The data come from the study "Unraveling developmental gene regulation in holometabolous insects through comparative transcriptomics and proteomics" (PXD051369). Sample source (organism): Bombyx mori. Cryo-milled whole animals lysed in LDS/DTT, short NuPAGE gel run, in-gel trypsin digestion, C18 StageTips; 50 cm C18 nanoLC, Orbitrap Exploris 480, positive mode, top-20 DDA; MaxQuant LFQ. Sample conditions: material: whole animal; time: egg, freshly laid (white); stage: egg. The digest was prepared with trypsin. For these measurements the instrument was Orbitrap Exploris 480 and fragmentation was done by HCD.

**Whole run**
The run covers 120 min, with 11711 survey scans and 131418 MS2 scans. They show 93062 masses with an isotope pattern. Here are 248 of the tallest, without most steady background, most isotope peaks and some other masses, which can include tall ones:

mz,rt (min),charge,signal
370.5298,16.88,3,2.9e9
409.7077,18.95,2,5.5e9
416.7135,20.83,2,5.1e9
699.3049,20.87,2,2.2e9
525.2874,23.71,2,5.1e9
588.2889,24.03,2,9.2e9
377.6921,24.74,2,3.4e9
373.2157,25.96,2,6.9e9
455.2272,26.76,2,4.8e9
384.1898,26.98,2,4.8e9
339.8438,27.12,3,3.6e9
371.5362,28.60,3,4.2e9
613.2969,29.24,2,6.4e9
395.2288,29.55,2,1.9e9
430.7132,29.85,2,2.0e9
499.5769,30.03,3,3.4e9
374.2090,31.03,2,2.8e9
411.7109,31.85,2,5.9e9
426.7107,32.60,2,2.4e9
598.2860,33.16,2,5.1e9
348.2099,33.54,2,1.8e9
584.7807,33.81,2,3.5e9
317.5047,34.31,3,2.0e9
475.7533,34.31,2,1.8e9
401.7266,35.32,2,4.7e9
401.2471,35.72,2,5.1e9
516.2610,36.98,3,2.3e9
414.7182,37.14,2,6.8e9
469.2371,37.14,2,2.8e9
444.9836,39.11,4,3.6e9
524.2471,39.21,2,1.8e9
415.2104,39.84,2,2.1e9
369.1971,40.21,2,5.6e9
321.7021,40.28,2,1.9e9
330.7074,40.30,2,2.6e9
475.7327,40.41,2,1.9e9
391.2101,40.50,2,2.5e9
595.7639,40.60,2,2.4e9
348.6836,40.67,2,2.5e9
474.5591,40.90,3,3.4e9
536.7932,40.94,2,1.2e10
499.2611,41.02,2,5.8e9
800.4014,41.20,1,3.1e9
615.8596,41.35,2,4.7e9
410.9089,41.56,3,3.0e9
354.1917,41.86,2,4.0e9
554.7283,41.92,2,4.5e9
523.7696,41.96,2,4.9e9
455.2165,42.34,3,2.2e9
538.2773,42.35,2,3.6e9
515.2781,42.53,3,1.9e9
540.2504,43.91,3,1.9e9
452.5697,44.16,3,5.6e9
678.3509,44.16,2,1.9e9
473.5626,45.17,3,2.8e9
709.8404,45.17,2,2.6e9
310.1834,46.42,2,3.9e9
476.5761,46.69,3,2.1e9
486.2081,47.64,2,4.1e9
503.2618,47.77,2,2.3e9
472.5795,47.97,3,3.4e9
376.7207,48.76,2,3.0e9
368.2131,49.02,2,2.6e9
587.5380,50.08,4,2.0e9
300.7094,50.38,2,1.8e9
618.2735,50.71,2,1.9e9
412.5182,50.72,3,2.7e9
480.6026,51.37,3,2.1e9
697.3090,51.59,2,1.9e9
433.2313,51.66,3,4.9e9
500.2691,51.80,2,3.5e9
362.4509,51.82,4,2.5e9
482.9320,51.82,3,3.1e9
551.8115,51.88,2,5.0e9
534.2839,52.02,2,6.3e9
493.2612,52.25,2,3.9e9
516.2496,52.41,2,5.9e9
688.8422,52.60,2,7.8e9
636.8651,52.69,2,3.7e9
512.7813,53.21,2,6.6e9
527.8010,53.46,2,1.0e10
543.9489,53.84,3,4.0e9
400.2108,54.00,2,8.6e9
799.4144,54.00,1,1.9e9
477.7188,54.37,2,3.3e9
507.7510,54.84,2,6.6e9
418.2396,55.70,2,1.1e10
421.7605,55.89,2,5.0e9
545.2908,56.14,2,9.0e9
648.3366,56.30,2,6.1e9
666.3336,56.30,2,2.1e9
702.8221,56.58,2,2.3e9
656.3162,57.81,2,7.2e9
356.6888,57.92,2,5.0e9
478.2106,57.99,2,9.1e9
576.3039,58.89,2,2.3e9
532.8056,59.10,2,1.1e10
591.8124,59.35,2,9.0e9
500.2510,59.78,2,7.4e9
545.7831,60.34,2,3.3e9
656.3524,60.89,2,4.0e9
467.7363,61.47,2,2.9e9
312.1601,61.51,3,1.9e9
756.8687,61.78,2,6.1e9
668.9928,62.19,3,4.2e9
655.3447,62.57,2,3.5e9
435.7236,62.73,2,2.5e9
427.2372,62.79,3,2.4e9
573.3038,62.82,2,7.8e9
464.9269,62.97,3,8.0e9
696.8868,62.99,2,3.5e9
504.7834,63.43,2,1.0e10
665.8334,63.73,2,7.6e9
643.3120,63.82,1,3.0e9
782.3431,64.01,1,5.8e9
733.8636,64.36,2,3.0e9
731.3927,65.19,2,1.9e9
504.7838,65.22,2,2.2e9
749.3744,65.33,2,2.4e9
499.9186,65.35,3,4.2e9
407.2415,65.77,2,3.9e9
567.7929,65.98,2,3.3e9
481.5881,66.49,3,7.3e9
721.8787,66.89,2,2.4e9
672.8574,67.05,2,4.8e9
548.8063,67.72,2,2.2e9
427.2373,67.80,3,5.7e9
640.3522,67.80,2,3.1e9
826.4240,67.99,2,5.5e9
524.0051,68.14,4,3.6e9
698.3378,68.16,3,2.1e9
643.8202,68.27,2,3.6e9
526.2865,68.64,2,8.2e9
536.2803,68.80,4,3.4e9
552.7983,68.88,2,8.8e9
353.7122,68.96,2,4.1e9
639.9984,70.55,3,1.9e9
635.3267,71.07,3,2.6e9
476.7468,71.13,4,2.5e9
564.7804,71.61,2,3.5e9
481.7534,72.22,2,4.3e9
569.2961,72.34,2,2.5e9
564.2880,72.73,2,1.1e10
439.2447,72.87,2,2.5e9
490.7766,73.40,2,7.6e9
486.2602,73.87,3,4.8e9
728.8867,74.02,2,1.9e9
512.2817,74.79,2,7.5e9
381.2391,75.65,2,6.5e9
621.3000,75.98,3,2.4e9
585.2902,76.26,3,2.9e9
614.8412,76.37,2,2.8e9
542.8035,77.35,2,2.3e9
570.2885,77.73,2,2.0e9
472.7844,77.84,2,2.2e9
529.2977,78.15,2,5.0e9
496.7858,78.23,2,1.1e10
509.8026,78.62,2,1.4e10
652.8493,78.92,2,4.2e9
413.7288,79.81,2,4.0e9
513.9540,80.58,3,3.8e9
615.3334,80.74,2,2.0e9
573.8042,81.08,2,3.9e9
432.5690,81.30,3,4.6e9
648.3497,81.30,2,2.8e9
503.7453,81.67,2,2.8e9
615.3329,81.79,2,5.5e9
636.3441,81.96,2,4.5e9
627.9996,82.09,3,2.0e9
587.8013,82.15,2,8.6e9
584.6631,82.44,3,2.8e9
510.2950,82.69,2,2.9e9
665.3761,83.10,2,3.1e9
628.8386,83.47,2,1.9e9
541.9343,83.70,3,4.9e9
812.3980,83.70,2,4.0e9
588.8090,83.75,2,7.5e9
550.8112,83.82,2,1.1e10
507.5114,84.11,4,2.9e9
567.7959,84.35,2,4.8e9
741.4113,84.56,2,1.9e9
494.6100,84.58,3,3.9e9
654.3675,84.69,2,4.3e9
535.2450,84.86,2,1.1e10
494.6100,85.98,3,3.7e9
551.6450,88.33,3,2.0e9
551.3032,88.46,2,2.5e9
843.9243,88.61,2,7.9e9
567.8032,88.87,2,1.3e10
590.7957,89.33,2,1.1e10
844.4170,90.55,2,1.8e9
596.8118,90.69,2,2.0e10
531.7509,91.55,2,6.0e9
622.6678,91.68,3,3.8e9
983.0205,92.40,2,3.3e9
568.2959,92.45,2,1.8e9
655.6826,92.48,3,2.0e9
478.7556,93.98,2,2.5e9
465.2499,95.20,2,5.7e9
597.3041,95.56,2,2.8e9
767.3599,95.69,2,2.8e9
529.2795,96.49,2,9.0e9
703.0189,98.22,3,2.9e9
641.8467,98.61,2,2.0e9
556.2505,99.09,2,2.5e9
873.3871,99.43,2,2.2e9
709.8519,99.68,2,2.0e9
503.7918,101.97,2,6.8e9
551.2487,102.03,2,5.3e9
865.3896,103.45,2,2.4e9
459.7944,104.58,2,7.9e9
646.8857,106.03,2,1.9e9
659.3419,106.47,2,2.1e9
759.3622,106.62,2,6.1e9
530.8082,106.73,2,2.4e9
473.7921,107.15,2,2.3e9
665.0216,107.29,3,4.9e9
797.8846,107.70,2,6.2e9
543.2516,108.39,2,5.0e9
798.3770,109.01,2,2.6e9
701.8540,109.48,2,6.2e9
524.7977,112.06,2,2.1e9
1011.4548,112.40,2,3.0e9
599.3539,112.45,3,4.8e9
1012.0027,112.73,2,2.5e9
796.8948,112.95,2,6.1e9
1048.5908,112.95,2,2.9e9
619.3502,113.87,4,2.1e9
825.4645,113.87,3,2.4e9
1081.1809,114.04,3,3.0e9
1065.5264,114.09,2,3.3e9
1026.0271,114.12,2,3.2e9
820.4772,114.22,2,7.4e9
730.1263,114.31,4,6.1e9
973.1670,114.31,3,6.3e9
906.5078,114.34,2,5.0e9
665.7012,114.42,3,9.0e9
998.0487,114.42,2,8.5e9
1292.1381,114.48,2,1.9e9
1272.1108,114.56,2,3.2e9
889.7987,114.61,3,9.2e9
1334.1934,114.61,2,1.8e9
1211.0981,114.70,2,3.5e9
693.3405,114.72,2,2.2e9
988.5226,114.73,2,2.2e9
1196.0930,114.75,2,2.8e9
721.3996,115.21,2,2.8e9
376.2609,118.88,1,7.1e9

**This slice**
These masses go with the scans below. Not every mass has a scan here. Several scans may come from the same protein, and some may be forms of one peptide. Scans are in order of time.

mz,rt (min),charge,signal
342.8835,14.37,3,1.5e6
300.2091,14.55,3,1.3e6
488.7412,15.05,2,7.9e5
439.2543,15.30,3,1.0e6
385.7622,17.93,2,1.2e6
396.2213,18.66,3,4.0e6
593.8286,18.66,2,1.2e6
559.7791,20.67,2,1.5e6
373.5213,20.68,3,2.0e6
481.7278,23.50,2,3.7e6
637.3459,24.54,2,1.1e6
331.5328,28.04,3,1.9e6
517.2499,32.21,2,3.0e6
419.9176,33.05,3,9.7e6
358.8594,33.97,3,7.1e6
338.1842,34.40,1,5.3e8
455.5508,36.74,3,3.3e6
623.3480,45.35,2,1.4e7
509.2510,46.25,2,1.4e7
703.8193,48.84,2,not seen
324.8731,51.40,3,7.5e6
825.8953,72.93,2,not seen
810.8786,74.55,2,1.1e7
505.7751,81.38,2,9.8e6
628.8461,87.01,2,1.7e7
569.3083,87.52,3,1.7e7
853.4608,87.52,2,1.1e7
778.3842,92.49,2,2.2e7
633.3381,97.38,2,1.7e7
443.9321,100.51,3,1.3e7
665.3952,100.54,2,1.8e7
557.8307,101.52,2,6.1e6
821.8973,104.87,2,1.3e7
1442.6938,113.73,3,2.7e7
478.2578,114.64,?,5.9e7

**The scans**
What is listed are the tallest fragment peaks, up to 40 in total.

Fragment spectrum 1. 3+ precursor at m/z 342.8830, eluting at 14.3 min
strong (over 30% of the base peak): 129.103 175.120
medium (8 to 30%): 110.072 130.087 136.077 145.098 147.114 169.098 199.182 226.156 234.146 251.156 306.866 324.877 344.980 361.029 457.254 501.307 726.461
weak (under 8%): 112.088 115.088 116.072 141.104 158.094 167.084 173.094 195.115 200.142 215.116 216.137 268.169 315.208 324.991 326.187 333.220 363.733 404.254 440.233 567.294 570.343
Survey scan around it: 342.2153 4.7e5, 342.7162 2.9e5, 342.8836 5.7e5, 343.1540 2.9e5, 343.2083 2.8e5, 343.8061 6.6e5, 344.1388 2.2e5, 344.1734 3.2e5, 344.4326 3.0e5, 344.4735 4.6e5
Peptide matches:
1. TAKPKPAVSK (very high, 99%)
Annotated peaks: 129.103 (y1-H2O), 147.114 (y1), 234.146 (y2), 501.307 (y5), 145.098 (a2), 130.087 (y1-NH3), 726.461 (y7), 251.156 (y5(2+)), 173.094 (b2), 404.254 (y4), 216.137 (y2-H2O), 268.169 (internal-PAV), 315.208 (y6(2+)), 363.733 (y7(2+)), 333.220 (y3)

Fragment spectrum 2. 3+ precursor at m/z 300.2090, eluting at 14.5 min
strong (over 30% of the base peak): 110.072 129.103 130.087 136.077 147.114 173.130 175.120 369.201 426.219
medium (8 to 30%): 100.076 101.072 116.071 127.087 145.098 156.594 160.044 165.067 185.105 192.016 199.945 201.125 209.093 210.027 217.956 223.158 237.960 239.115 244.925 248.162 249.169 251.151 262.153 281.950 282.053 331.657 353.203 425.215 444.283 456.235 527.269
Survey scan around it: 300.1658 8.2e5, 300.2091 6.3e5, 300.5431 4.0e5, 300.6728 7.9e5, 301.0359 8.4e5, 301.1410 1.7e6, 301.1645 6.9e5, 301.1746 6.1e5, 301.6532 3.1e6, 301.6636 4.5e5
Peptide matches:
1. KVVKPVTK (high, 90%)
Annotated peaks: 129.103 (y1-H2O), 147.114 (y1), 130.087 (y1-NH3), 444.283 (y4), 248.162 (y2), 116.071 (y2-NH3(2+))

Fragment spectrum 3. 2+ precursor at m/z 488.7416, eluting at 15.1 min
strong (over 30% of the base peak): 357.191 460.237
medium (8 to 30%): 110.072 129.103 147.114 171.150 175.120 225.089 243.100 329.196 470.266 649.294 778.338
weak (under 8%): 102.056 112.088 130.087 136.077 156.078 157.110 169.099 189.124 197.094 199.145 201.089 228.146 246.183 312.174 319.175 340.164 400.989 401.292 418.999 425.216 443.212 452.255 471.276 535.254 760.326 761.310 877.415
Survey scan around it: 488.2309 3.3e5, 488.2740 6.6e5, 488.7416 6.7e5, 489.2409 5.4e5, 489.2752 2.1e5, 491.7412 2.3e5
Peptide matches:
1. VVENSEGSR (very high, 99%)
Annotated peaks: 778.338 (y7), 171.150 (a2), 175.120 (y1), 649.294 (y6), 199.145 (b2), 877.415 (y8), 112.088 (imm. R-NH3), 319.175 (y3), 761.310 (y7-NH3), 535.254 (y5), 157.110 (y1-H2O), 760.326 (y7-H2O), 102.056 (imm. E)

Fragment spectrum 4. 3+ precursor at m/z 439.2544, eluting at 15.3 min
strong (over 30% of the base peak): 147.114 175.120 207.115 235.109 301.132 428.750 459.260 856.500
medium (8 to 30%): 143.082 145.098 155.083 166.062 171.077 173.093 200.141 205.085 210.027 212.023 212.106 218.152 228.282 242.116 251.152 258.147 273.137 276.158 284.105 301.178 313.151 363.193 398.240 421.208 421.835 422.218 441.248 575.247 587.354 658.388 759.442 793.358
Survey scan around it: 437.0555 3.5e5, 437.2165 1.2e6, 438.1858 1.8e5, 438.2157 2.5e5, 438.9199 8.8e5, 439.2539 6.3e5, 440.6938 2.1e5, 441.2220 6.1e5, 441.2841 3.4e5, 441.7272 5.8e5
Peptide matches:
1. KTASAPTAKPGSAK at M+1 (very high, 99%)
Annotated peaks: 459.260 (b5), 147.114 (y1), 428.750 (b9(2+)), 856.500 (b9), 313.151 (internal-PGSA), 173.093 (y4-NH3(2+)), 441.248 (b5-H2O), 759.442 (y8), 242.116 (internal-PGS), 587.354 (y6), 658.388 (y7), 200.141 (y2-H2O), 218.152 (y2), 155.083 (internal-PG), 398.240 (internal-PTAK)

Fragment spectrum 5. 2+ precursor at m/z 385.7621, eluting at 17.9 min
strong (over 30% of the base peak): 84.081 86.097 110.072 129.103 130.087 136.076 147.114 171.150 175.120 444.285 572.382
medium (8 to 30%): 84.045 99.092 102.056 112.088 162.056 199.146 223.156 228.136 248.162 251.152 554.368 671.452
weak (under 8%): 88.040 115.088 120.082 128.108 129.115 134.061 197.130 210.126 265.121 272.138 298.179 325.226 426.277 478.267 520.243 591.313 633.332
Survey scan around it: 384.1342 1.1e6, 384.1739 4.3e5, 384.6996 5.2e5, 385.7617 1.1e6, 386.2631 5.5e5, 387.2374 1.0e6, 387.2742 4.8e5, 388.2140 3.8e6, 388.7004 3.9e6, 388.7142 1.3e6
Compared with scan 2, the neutral mass is about 128.10 Da lighter. Shared peaks include scan 2's y1, y2 and y4.
Peptide matches:
1. VVKPVTK (very high, 98%)
Annotated peaks: 129.103 (y1-H2O), 84.081 (imm. K-NH3), 171.150 (a2), 444.285 (y4), 572.382 (y5), 147.114 (y1), 130.087 (y1-NH3), 671.452 (y6), 248.162 (y2), 199.146 (b2), 554.368 (y5-H2O), 426.277 (y4-H2O), 298.179 (internal-PVT), 325.226 (internal-VKP)

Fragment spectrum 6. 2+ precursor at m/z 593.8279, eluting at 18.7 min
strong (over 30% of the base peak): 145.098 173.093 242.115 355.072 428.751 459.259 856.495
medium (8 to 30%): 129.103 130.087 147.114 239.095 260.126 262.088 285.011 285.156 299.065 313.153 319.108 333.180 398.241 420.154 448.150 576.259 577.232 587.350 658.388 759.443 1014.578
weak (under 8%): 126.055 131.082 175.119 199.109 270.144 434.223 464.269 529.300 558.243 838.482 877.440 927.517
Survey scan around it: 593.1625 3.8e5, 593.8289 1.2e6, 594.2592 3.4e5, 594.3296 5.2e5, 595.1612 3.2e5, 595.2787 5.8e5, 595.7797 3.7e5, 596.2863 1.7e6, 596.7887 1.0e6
Peptide matches:
1. TASAPTAKPGSAK (very high, 99%)
Annotated peaks: 856.495 (y9), 459.259 (y5), 173.093 (b2), 428.751 (y9(2+)), 145.098 (a2), 242.115 (b3-H2O), 260.126 (b3), 313.153 (b4-H2O), 147.114 (y1), 129.103 (y1-H2O), 759.443 (y8), 398.241 (internal-PTAK), 658.388 (y7), 130.087 (y1-NH3), 587.350 (y6), 199.109 (internal-PT), 838.482 (y9-H2O), 270.144 (internal-APT), 464.269 (y10(2+))

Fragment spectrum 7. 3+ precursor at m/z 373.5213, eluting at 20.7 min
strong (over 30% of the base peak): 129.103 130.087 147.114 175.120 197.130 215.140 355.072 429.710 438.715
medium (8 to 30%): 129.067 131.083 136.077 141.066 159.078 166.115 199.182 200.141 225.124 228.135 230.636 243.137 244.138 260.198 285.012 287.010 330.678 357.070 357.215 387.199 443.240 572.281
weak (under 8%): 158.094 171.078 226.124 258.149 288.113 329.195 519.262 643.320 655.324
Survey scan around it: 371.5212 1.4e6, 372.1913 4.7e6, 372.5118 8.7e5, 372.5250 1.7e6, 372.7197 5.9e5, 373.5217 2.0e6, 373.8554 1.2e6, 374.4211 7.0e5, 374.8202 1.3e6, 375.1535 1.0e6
Peptide matches:
1. ELESAEERR (very high, 99%)
Annotated peaks: 215.140 (a2), 438.715 (y7(2+)), 175.120 (y1), 429.710 (y7-H2O(2+)), 166.115 (y2(2+)), 230.636 (y3(2+)), 572.281 (y4-NH3), 330.678 (y5(2+)), 225.124 (b2-H2O), 443.240 (y3-NH3), 243.137 (b2), 643.320 (y5-NH3), 158.094 (y1-NH3)

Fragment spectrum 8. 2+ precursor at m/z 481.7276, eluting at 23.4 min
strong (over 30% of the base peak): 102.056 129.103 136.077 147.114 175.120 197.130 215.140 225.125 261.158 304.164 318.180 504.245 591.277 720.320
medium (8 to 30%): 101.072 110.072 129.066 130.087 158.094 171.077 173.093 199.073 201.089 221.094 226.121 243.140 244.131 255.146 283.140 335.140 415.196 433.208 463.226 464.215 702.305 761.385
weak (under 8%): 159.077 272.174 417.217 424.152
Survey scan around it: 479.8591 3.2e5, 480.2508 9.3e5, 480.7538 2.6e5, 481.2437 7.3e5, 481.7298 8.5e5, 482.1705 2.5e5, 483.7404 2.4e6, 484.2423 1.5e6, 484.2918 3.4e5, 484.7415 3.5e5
Peptide matches:
1. ELESAEER (very high, 99%)
Annotated peaks: 591.277 (y5), 215.140 (a2), 720.320 (y6), 102.056 (a1), 175.120 (y1), 304.164 (y2), 504.245 (y4), 225.125 (b2-H2O), 702.305 (y6-H2O), 433.208 (y3), 201.089 (internal-AE), 173.093 (internal-AE-CO), 158.094 (y1-NH3), 415.196 (y3-H2O), 159.077 (internal-SA)

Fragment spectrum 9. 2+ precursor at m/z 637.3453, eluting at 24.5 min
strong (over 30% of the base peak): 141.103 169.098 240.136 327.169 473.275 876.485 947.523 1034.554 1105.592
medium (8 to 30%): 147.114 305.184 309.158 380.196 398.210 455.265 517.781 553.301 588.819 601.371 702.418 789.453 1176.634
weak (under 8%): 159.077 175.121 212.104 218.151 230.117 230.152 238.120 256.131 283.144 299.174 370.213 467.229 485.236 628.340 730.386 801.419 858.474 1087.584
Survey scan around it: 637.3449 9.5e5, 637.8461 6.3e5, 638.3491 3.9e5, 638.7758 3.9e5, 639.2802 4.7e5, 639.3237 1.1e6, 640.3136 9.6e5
Peptide matches:
1. PAASASSTKPASAK (very high, 99%)
Annotated peaks: 169.098 (b2), 473.275 (y5), 141.103 (a2), 240.136 (b3), 876.485 (y9), 1034.554 (y11), 1105.592 (y12), 947.523 (y10), 327.169 (b4), 309.158 (b4-H2O), 789.453 (y8), 1176.634 (y13), 553.301 (y12(2+)), 147.114 (y1), 702.418 (y7), 588.819 (y13(2+)), 380.196 (b5-H2O), 601.371 (y6), 305.184 (y3), 398.210 (b5), 517.781 (y11(2+)), 455.265 (y5-H2O), 628.340 (precursor-H2O(2+)), 218.151 (y2), 370.213 (a5), 801.419 (b9), 256.131 (internal-PAS), 485.236 (b6), 299.174 (a4), 159.077 (internal-AS), 212.104 (internal-AAS-H2O), 1087.584 (y12-H2O), 230.117 (internal-AAS), 238.120 (internal-PAS-H2O), 230.152 (internal-TK), 467.229 (b6-H2O), 858.474 (y9-H2O)

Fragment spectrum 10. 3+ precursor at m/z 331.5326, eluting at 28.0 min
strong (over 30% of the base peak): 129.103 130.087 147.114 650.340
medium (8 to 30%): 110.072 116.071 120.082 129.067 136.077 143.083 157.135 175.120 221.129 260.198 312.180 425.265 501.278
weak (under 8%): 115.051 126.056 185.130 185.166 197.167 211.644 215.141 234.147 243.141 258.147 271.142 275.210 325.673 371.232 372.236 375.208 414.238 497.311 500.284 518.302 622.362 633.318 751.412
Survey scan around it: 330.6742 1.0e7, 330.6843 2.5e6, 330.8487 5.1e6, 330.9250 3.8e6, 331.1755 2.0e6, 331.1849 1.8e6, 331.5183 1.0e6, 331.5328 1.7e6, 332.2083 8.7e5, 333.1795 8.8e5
Peptide matches:
1. KIEAEFKK (very high, 99%)
Annotated peaks: 129.103 (y1-H2O), 147.114 (y1), 130.087 (y1-NH3), 120.082 (imm. F), 622.362 (y5), 751.412 (y6), 275.210 (y2), 371.232 (b3), 211.644 (y3(2+))

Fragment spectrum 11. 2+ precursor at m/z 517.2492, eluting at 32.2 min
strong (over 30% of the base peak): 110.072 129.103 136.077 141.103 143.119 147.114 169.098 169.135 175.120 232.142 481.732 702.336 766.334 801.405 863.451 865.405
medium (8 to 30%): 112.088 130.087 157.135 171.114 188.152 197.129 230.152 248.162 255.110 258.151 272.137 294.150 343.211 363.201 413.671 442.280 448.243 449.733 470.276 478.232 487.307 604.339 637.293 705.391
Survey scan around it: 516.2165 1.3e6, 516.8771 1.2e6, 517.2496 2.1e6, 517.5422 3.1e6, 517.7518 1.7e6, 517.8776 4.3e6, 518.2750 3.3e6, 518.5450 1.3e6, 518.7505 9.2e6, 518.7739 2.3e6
Peptide matches:
1. APVEDVEM(ox)K (very high, 99%)
Annotated peaks: 129.103 (y1-H2O), 141.103 (a2), 169.098 (b2), 766.334 (y6), 147.114 (y1), 801.405 (y7-CH4SO), 481.732 (y8(2+)), 702.336 (y6-CH4SO), 865.405 (y7), 294.150 (y2), 130.087 (y1-NH3), 449.733 (y8-CH4SO(2+)), 230.152 (y2-CH4SO), 637.293 (y5)

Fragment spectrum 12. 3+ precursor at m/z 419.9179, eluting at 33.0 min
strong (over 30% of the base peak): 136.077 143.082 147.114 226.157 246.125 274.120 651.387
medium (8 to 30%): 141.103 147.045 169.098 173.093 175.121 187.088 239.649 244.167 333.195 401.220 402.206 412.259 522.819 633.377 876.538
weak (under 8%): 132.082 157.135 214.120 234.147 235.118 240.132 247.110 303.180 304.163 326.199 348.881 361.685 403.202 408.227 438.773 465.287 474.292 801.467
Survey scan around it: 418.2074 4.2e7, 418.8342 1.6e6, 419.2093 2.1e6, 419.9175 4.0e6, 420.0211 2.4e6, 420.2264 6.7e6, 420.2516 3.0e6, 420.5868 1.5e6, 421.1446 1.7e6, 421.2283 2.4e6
Peptide matches:
1. AAAPAPKPAAPAPK (very high, 99%)
Annotated peaks: 147.114 (y1), 143.082 (b2), 651.387 (y7), 226.157 (y2-H2O), 169.098 (internal-AP), 244.167 (y2), 141.103 (internal-AP-CO), 876.538 (y9), 412.259 (y4), 522.819 (y11(2+)), 438.773 (y9(2+)), 474.292 (y10(2+)), 214.120 (b3), 408.227 (internal-PAAPA), 326.199 (y7(2+)), 465.287 (internal-PKPAA), 348.881 (y11(3+))

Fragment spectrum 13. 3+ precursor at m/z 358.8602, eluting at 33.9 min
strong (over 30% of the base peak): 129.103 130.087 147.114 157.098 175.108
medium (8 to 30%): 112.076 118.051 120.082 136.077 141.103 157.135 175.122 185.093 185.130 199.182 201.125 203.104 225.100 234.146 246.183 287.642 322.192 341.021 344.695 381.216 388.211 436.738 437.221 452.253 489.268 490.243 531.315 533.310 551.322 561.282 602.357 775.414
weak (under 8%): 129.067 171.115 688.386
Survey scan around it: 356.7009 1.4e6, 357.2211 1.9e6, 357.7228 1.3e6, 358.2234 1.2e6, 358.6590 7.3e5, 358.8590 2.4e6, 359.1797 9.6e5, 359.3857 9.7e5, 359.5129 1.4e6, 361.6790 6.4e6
Peptide matches:
1. TTPSHVAFSK (very high, 99%)
Annotated peaks: 130.087 (y1-NH3), 129.103 (y1-H2O), 147.114 (y1), 175.108 (a2), 234.146 (y2), 120.082 (imm. F), 203.104 (b2), 452.253 (y4), 551.322 (y5), 225.100 (internal-SH), 344.695 (y6(2+)), 775.414 (y7), 388.211 (y7(2+)), 533.310 (y5-H2O), 436.738 (y8(2+)), 381.216 (y3), 185.093 (b2-H2O), 688.386 (y6), 171.115 (internal-VA)

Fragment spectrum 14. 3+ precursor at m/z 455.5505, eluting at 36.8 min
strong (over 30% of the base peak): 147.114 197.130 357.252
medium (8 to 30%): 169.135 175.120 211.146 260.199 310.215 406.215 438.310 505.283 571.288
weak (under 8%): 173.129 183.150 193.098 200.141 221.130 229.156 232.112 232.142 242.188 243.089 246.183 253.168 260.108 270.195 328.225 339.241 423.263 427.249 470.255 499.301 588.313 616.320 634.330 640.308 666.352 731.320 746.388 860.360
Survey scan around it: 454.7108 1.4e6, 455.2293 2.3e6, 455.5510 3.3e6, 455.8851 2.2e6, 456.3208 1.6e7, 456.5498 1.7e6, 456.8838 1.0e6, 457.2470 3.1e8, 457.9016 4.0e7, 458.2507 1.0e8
Peptide matches:
1. LREGDC(cam)EVC(cam)VK (very high, 99%)
Annotated peaks: 147.114 (y1), 571.288 (b5), 505.283 (y4), 406.215 (y3), 246.183 (y2), 634.330 (y5), 253.168 (b2-NH3), 731.320 (b6), 616.320 (y5-H2O), 860.360 (b7), 229.156 (y2-NH3), 270.195 (b2)

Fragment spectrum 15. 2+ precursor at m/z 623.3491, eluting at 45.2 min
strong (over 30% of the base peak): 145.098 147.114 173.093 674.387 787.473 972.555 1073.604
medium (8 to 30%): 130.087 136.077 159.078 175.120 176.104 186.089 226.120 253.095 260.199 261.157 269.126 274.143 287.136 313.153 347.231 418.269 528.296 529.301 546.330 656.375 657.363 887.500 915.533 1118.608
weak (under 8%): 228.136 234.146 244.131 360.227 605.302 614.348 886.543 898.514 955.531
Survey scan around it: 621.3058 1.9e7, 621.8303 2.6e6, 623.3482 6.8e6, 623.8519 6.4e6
Peptide matches:
1. TATGQLQQASLK (very high, 99%)
Annotated peaks: 145.098 (a2), 173.093 (b2), 787.473 (y7), 147.114 (y1), 674.387 (y6), 972.555 (y9), 1073.604 (y10), 287.136 (internal-TGQ), 130.087 (y1-NH3), 546.330 (y5), 347.231 (y3), 657.363 (y6-NH3), 418.269 (y4), 159.078 (internal-TG), 529.301 (y5-NH3), 186.089 (internal-GQ), 260.199 (y2), 915.533 (y8), 274.143 (b3), 528.296 (y10-H2O(2+)), 269.126 (internal-TGQ-H2O), 656.375 (y6-H2O), 313.153 (b4-H2O), 898.514 (y8-NH3), 614.348 (precursor-H2O(2+)), 955.531 (y9-NH3)

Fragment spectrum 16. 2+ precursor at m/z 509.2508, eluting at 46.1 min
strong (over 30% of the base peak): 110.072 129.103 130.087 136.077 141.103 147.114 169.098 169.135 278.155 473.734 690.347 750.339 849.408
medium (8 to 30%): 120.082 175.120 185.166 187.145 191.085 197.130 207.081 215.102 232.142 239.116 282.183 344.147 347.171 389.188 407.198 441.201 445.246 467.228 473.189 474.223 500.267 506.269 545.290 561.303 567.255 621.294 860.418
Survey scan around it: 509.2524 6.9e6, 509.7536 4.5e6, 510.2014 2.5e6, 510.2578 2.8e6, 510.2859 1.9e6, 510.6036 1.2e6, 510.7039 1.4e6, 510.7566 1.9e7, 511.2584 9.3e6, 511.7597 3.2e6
Against scan 11, the neutral mass is about 16.00 Da lighter. Shared peaks include scan 11's b2 and y1. Moved by the same mass, divided by the ion's charge: scan 11's y2 to 278.155, y5 to 621.294, y6 to 750.339, y7 to 849.408, y8(2+) to 473.734.
Peptide matches:
1. APVEDVEMK (very high, 99%)
Annotated peaks: 129.103 (y1-H2O), 147.114 (y1), 750.339 (y6), 849.408 (y7), 141.103 (a2), 130.087 (y1-NH3), 169.098 (b2), 278.155 (y2), 473.734 (y8(2+)), 621.294 (y5), 344.147 (internal-VED), 506.269 (y4), 441.201 (internal-PVED), 407.198 (y3), 473.189 (internal-EDVE), 389.188 (y3-H2O)

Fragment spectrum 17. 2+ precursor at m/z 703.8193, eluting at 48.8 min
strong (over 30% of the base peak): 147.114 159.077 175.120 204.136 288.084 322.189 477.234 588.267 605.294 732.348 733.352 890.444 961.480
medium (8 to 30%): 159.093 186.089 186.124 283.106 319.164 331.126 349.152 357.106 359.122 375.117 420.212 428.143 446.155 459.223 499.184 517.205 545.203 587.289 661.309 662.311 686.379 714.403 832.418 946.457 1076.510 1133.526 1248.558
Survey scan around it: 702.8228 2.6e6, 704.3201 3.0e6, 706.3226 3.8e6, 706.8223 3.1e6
Peptide matches:
1. ASN(deam)GDAWVQGTDGK (very high, 99%)
Annotated peaks: 477.234 (y5), 890.444 (y8), 588.267 (y6-NH3), 605.294 (y6), 204.136 (y2), 288.084 (internal-N(deam)GD), 961.480 (y9), 159.077 (b2), 147.114 (y1), 428.143 (b5-H2O), 159.093 (imm. W), 587.289 (y6-H2O), 1248.558 (y12), 1076.510 (y10), 319.164 (y3), 359.122 (internal-N(deam)GDA), 375.117 (internal-SN(deam)GD), 499.184 (b6-H2O), 186.089 (internal-QG), 420.212 (y4), 1133.526 (y11), 186.124 (y2-H2O), 459.223 (y5-H2O), 331.126 (b4), 446.155 (b5)

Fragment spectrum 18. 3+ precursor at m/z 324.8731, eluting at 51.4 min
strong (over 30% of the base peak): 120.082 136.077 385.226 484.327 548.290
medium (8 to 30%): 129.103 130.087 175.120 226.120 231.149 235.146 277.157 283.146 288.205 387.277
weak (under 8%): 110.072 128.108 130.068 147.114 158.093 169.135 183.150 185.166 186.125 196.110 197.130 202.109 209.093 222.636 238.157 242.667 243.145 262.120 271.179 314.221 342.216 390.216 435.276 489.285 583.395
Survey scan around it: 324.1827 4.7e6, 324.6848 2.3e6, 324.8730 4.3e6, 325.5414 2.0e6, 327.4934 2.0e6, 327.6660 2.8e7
Peptide matches:
1. FNKVPVIR (very high, 99%)
Annotated peaks: 120.082 (imm. F), 484.327 (y4), 175.120 (y1), 288.205 (y2), 387.277 (y3), 169.135 (internal-VP-CO), 489.285 (b4), 197.130 (internal-VP), 583.395 (y5), 243.145 (internal-NK), 242.667 (y4(2+)), 271.179 (y2-NH3), 342.216 (internal-NKV), 262.120 (b2), 390.216 (b3), 158.093 (y1-NH3)

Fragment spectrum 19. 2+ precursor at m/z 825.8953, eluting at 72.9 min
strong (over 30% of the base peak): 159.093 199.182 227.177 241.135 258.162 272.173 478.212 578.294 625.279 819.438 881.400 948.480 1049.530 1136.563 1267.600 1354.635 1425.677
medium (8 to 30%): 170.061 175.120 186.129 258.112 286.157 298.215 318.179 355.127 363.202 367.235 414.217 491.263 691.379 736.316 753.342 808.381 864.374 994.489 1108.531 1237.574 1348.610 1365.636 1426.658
Peptide matches:
1. WVQENIQQFC(cam)GNK (very high, 99%)
Annotated peaks: 258.162 (a2), 159.093 (imm. W), 881.400 (y7), 625.279 (y5), 478.212 (y4), 1237.574 (y10), 1108.531 (y9), 753.342 (y6), 864.374 (y7-NH3), 1365.636 (y11), 286.157 (b2), 1348.610 (y11-NH3), 994.489 (y8), 736.316 (y6-NH3), 318.179 (y3), 414.217 (b3)

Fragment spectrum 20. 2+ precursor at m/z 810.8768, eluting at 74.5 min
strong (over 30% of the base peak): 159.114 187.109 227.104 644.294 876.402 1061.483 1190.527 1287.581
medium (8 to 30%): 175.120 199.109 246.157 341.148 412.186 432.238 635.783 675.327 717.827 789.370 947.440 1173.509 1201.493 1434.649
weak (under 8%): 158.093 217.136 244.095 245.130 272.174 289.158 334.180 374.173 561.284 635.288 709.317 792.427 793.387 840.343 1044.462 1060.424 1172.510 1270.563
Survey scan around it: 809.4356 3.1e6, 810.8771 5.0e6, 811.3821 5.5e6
Peptide matches:
1. SVFPENASNNEWAR (very high, 99%)
Annotated peaks: 1287.581 (y11), 1061.483 (y9), 159.114 (a2), 876.402 (y7), 644.294 (y11(2+)), 187.109 (b2), 1190.527 (y10), 227.104 (internal-PE), 947.440 (y8), 199.109 (internal-PE-CO), 341.148 (internal-PEN), 175.120 (y1), 789.370 (y6), 717.827 (y12(2+)), 635.783 (y11-NH3(2+)), 432.238 (y3), 412.186 (internal-PENA), 246.157 (y2), 675.327 (y5), 1434.649 (y12), 1173.509 (y10-NH3), 217.136 (internal-FP-CO), 245.130 (internal-FP), 1270.563 (y11-NH3), 334.180 (b3), 1044.462 (y9-NH3), 561.284 (y4), 635.288 (y11-H2O(2+)), 1172.510 (y10-H2O), 374.173 (internal-FPE), 709.317 (y12-NH3(2+)), 158.093 (y1-NH3), 244.095 (internal-EN)

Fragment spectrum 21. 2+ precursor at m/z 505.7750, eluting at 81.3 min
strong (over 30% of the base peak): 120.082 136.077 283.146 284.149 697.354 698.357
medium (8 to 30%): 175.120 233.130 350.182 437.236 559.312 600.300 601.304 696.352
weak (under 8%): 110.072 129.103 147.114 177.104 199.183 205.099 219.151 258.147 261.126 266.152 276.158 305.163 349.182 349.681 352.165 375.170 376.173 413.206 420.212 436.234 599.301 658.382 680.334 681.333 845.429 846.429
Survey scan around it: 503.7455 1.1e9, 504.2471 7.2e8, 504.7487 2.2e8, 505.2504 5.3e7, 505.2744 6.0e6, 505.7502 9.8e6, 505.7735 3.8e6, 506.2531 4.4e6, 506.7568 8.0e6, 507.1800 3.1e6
Peptide matches:
1. FGFVPSVEK at M+1 (moderate, 80%)
Annotated peaks: 120.082 (imm. F), 559.312 (y5), 205.099 (b2), 129.103 (y1-H2O), 352.165 (b3), 177.104 (a2), 147.114 (y1), 413.206 (internal-PSVE), 846.429 (b8-H2O 13C), 276.158 (y2), 658.382 (y6), 845.429 (b8-H2O), 258.147 (y2-H2O)

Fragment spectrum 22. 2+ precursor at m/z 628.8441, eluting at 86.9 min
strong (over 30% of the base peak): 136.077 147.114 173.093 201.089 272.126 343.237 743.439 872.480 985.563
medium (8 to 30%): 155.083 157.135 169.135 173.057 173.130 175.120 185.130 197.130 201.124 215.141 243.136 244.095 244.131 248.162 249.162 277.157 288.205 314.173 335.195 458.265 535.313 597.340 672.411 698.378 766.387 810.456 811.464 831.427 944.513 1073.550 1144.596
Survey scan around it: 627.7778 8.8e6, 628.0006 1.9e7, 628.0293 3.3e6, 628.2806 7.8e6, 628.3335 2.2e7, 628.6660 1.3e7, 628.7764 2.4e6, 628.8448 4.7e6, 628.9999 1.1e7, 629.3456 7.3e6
Peptide matches:
1. DGVIEATLDPVK (very high, 99%)
Annotated peaks: 343.237 (y3), 272.126 (b3), 872.480 (y8), 147.114 (y1), 743.439 (y7), 985.563 (y9), 244.131 (a3), 173.057 (b2), 458.265 (y4), 314.173 (internal-IEA)
Another precursor seems to contribute: AEAM(ox)RPAQSILYSLSTK, 3+, precursor 628.00. Ions: 201.089 (b2), 248.162 (y2), 335.195 (y3), 535.313 (y5), 698.378 (y6), 811.464 (y7)

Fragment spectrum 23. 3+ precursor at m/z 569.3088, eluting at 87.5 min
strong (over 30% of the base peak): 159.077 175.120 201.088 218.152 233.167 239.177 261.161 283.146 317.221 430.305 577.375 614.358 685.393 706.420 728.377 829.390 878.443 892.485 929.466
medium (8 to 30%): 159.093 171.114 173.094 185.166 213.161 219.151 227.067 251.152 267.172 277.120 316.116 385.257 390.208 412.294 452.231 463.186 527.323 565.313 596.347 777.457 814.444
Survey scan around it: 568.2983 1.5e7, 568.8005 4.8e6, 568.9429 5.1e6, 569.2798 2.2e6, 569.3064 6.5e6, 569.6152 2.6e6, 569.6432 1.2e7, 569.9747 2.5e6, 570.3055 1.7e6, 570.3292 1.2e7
Peptide matches:
1. KLGLDSAEDAEFIVAK (very high, 99%)
Annotated peaks: 218.152 (y2), 233.167 (internal-FI-CO), 317.221 (y3), 577.375 (y5), 685.393 (b7), 929.466 (b9), 706.420 (y6), 261.161 (internal-FI), 614.358 (b6), 892.485 (y8), 430.305 (y4), 159.077 (internal-SA), 201.088 (internal-AE), 777.457 (y7), 596.347 (b6-H2O), 527.323 (b5), 814.444 (b8), 213.161 (internal-IV), 316.116 (internal-AED), 277.120 (internal-EF), 173.094 (internal-AE-CO), 463.186 (internal-DAEF), 390.208 (internal-EFI), 185.166 (internal-IV-CO), 171.114 (internal-LG), 412.294 (b4)

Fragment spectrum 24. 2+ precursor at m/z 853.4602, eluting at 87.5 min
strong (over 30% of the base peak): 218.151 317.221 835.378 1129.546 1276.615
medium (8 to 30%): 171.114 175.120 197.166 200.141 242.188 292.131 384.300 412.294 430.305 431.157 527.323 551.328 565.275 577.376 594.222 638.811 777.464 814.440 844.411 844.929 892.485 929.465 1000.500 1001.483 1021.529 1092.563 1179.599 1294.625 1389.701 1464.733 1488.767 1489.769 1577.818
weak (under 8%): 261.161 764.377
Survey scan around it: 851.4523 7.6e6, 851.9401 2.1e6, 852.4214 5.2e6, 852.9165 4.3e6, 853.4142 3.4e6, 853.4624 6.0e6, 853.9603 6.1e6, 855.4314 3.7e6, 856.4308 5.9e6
Same neutral mass as scan 23, at another charge and at about the same time. Shared peaks include that scan's b5, b8, b9, y2, y3, y4, y5 and y8.
Peptide matches:
1. KLGLDSAEDAEFIVAK (very high, 99%)
Annotated peaks: 218.151 (y2), 1276.615 (b12), 1129.546 (b11), 317.221 (y3), 1389.701 (b13), 1464.733 (y14), 1179.599 (y11), 1294.625 (y12), 527.323 (b5), 929.465 (b9), 1000.500 (b10), 430.305 (y4), 200.141 (y2-H2O), 565.275 (b11(2+)), 242.188 (b2), 577.376 (y5), 384.300 (a4), 1489.769 (b14 13C), 1488.767 (b14), 1021.529 (y9), 1577.818 (y15), 1092.563 (y10), 892.485 (y8), 638.811 (b12(2+)), 412.294 (b4), 171.114 (internal-LG), 814.440 (b8), 261.161 (internal-FI)

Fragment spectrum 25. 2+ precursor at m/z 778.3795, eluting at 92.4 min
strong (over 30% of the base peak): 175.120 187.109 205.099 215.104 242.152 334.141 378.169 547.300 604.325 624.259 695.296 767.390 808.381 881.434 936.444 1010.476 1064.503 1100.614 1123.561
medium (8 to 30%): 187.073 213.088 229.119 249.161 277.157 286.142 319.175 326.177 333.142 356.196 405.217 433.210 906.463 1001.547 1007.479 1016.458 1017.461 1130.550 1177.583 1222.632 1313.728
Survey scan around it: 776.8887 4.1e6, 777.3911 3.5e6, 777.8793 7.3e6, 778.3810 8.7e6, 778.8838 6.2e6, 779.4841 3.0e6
Peptide matches:
1. FGEVLENYGPQFR (high, 90%)
Annotated peaks: 1010.476 (y8), 1123.561 (y9), 334.141 (b3), 881.434 (y7), 604.325 (y5), 205.099 (b2), 175.120 (y1), 547.300 (y4), 767.390 (y6), 286.142 (internal-GEV), 433.210 (b4), 1222.632 (y10), 405.217 (a4), 229.119 (internal-EV), 187.073 (internal-GE)

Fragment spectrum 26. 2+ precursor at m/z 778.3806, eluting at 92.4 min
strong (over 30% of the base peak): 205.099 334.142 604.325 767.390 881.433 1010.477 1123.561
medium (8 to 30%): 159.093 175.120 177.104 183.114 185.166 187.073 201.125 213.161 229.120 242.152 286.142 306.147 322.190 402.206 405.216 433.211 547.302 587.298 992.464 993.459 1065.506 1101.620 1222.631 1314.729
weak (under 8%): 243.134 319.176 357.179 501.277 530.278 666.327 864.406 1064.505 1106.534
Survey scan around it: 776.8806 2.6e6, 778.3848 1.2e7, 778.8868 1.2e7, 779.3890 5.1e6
Same precursor as scan 25 and at about the same time. Shared peaks include scan 25's y1, y4, y5, y6, y7, y8, y9 and y10.
Peptide matches:
1. FGEVLENYGPQFR (high, 90%)
Annotated peaks: 334.142 (b3), 1010.477 (y8), 1123.561 (y9), 881.433 (y7), 604.325 (y5), 205.099 (b2), 767.390 (y6), 175.120 (y1), 547.302 (y4), 286.142 (internal-GEV), 1222.631 (y10), 433.211 (b4), 187.073 (internal-GE), 405.216 (a4), 229.120 (internal-EV), 177.104 (a2), 993.459 (y8-NH3), 201.125 (internal-EV-CO), 306.147 (a3), 322.190 (y2), 185.166 (internal-VL-CO), 992.464 (y8-H2O), 587.298 (y5-NH3), 213.161 (internal-VL), 1106.534 (b10), 530.278 (y4-NH3), 357.179 (internal-LEN), 864.406 (y7-NH3), 243.134 (internal-LE)

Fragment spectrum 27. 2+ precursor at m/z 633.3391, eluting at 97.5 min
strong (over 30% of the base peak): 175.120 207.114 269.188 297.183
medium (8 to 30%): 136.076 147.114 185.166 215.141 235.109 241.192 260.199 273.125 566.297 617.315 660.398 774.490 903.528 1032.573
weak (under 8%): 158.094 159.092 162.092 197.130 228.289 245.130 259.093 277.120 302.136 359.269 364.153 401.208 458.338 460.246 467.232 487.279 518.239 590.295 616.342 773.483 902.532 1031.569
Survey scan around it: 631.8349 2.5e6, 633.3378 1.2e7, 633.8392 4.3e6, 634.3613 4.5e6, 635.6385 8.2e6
Peptide matches:
1. SFEELSDVVLK (very high, 99%)
Annotated peaks: 207.114 (a2), 235.109 (b2), 147.114 (y1), 660.398 (y6), 260.199 (y2), 359.269 (y3), 302.136 (internal-SDV), 401.208 (internal-SDVV), 364.153 (b3), 773.483 (y7), 902.532 (y8), 1031.569 (y9), 458.338 (y4)

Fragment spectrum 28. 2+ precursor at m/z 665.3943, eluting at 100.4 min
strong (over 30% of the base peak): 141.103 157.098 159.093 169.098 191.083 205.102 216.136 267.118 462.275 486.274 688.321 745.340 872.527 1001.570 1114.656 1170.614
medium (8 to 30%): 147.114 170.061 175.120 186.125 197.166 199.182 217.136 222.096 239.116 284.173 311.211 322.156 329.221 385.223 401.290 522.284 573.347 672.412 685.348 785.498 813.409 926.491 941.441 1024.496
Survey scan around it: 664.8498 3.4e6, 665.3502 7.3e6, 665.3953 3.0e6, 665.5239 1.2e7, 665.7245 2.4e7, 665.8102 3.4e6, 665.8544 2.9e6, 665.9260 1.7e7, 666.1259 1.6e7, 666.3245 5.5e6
Peptide matches:
1. SKLESLVGDLIR (very high, 99%)
Annotated peaks: 1114.656 (y10), 1001.570 (y9), 872.527 (y8), 216.136 (b2), 672.412 (y6), 175.120 (y1), 329.221 (b3), 785.498 (y7), 311.211 (b3-H2O), 401.290 (y3)

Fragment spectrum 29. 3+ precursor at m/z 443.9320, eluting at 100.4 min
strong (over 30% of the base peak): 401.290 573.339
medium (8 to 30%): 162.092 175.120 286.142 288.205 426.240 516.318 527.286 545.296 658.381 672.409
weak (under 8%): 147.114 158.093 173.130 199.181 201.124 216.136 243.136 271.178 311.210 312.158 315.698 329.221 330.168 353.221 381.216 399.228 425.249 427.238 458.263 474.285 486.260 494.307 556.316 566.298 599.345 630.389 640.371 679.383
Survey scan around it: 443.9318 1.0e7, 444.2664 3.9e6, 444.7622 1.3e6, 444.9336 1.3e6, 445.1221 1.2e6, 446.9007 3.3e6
Same neutral mass as scan 28, at another charge and at about the same time. Shared peaks include scan 28's b2, b3, y1, y3 and y6.
Peptide matches:
1. SKLESLVGDLIR (very high, 99%)
Annotated peaks: 573.339 (y5), 401.290 (y3), 175.120 (y1), 672.409 (y6), 658.381 (b6), 516.318 (y4), 545.296 (b5), 288.205 (y2), 286.142 (internal-GDL), 527.286 (b5-H2O), 640.371 (b6-H2O), 271.178 (y2-NH3), 330.168 (internal-LES), 216.136 (b2), 630.389 (a6), 201.124 (internal-SL), 458.263 (b4), 311.210 (b3-H2O), 329.221 (b3), 243.136 (internal-LE), 312.158 (internal-LES-H2O), 399.228 (b8-NH3(2+)), 158.093 (y1-NH3), 173.130 (internal-SL-CO), 556.316 (y5-NH3)

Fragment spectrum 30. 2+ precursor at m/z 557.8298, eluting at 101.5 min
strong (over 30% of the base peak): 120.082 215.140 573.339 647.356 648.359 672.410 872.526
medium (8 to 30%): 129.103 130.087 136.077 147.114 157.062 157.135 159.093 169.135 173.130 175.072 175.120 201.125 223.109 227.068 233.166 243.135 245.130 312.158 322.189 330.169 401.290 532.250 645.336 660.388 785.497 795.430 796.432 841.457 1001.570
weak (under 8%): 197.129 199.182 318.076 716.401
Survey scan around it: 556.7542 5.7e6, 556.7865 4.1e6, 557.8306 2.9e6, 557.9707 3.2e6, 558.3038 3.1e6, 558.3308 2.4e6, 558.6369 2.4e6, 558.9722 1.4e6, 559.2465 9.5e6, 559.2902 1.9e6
Compared with scan 28, the neutral mass is about 215.13 Da lighter. Shared peaks include scan 28's y1, y3, y6, y7, y8 and y9.
Peptide matches:
1. LESLVGDLIR (very high, 99%)
Annotated peaks: 872.526 (y8), 215.140 (a2), 573.339 (y5), 672.410 (y6), 175.120 (y1), 243.135 (b2), 312.158 (b3-H2O), 401.290 (y3), 330.169 (b3), 1001.570 (y9), 785.497 (y7)

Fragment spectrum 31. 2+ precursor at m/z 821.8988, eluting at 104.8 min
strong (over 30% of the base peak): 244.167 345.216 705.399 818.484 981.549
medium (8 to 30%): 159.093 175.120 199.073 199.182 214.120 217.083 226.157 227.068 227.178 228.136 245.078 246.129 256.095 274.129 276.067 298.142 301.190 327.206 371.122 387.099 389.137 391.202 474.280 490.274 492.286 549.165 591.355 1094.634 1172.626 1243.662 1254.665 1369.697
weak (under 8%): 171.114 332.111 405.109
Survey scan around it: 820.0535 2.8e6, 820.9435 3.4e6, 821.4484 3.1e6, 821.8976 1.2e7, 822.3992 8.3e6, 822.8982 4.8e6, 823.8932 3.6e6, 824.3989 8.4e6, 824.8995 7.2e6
Peptide matches:
1. GSEDC(cam)LYLNVFTPK (very high, 99%)
Annotated peaks: 244.167 (y2), 981.549 (y8), 818.484 (y7), 345.216 (y3), 705.399 (y6), 1094.634 (y9), 256.095 (b3-H2O), 389.137 (b4), 492.286 (y4), 276.067 (internal-DC(cam)), 1254.665 (y10), 226.157 (y2-H2O), 387.099 (internal-EDC(cam)-H2O), 245.078 (internal-ED), 474.280 (y4-H2O), 391.202 (internal-YLN), 591.355 (y5), 1369.697 (y11), 199.073 (internal-SE-H2O), 228.136 (internal-LN), 327.206 (y3-H2O), 227.068 (internal-ED-H2O), 371.122 (b4-H2O), 549.165 (b5), 490.274 (internal-YLNV), 217.083 (internal-SE), 214.120 (internal-NV), 405.109 (internal-EDC(cam)), 332.111 (internal-SED)

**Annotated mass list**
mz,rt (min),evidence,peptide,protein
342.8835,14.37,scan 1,TAKPKPAVSK,RpL23A
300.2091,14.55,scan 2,KVVKPVTK,RpL23A
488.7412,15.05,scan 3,VVENSEGSR,Heat shock protein 70-5 (I6XKQ0)
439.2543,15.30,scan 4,KTASAPTAKPGSAK at M+1,RpL23A
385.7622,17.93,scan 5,VVKPVTK,RpL23A
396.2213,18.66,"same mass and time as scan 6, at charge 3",TASAPTAKPGSAK,RpL23A
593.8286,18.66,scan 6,TASAPTAKPGSAK,RpL23A
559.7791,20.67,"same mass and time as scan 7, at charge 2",ELESAEERR,PCI domain-containing protein (A0A8R2AR52)
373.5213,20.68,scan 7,ELESAEERR,PCI domain-containing protein (A0A8R2AR52)
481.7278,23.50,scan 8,ELESAEER,PCI domain-containing protein (A0A8R2AR52)
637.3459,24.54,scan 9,PAASASSTKPASAK,RpL23A
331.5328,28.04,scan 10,KIEAEFKK,Mesencephalic astrocyte-derived neurotrophic factor homolog (A0A8R2AEP1)
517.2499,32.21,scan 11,APVEDVEM(ox)K,PCI domain-containing protein (A0A8R2AR52)
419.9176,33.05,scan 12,AAAPAPKPAAPAPK,RpL23A
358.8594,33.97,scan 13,TTPSHVAFSK,Heat shock protein 70-5 (I6XKQ0)
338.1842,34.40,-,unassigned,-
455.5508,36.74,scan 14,LREGDC(cam)EVC(cam)VK,Mesencephalic astrocyte-derived neurotrophic factor homolog (A0A8R2AEP1)
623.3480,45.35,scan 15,TATGQLQQASLK,Heat shock protein 70-5 (I6XKQ0)
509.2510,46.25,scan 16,APVEDVEMK,PCI domain-containing protein (A0A8R2AR52)
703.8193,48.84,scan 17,ASN(deam)GDAWVQGTDGK,Heat shock protein 70-5 (I6XKQ0)
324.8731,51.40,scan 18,FNKVPVIR,Carboxylesterase (Q2F622)
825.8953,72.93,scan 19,WVQENIQQFC(cam)GNK,Carboxylesterase (Q2F622)
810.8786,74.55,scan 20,SVFPENASNNEWAR,PCI domain-containing protein (A0A8R2AR52)
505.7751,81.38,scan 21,FGFVPSVEK at M+1 (uncertain),"Carboxylesterase (Q2F622), if the peptide is right"
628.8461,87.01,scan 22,DGVIEATLDPVK,PCI domain-containing protein (A0A8R2AR52)
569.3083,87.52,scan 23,KLGLDSAEDAEFIVAK,PCI domain-containing protein (A0A8R2AR52)
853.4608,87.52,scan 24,KLGLDSAEDAEFIVAK,PCI domain-containing protein (A0A8R2AR52)
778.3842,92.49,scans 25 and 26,FGEVLENYGPQFR,PCI domain-containing protein (A0A8R2AR52)
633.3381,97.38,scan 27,SFEELSDVVLK,Carboxylesterase (Q2F622)
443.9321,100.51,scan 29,SKLESLVGDLIR,Heat shock protein 70-5 (I6XKQ0)
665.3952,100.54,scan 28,SKLESLVGDLIR,Heat shock protein 70-5 (I6XKQ0)
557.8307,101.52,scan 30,LESLVGDLIR,Heat shock protein 70-5 (I6XKQ0)
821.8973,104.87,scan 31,GSEDC(cam)LYLNVFTPK,Carboxylesterase (Q2F622)
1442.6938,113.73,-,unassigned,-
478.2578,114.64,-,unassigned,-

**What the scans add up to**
- Scans 1, 2, 4, 5, 6, 9 and 12: 7 peptides of Ribosomal protein L23A (RpL23A, Q5UAR5). These scans cover residues 38-51, 59-72, 146-159, 183-192 and 209-216 of its 352 residues.
- Scans 3, 13, 15, 17, 28, 29 and 30: 6 peptides of Heat shock protein 70-5 (101742213, I6XKQ0). These scans cover residues 83-101, 153-166, 356-367 and 642-653 of its 690 residues.
- Scans 7, 8, 11, 16, 20, 22, 23, 24, 25 and 26: 7 peptides of PCI domain-containing protein (101746211, A0A8R2AR52). These scans cover residues 2-10, 234-247, 335-347, 385-400, 404-415 and 464-472 of its 494 residues.
- Scans 10 and 14: 2 peptides of Mesencephalic astrocyte-derived neurotrophic factor homolog (101744776, A0A8R2AEP1). These scans cover residues 22-32 and 51-58 of its 173 residues.
- Scans 18, 19, 27 and 31: 4 peptides of Carboxylesterase (692864, Q2F622). These scans cover residues 95-108, 185-197, 276-286 and 328-335 of its 540 residues. Scan 21 may belong here too.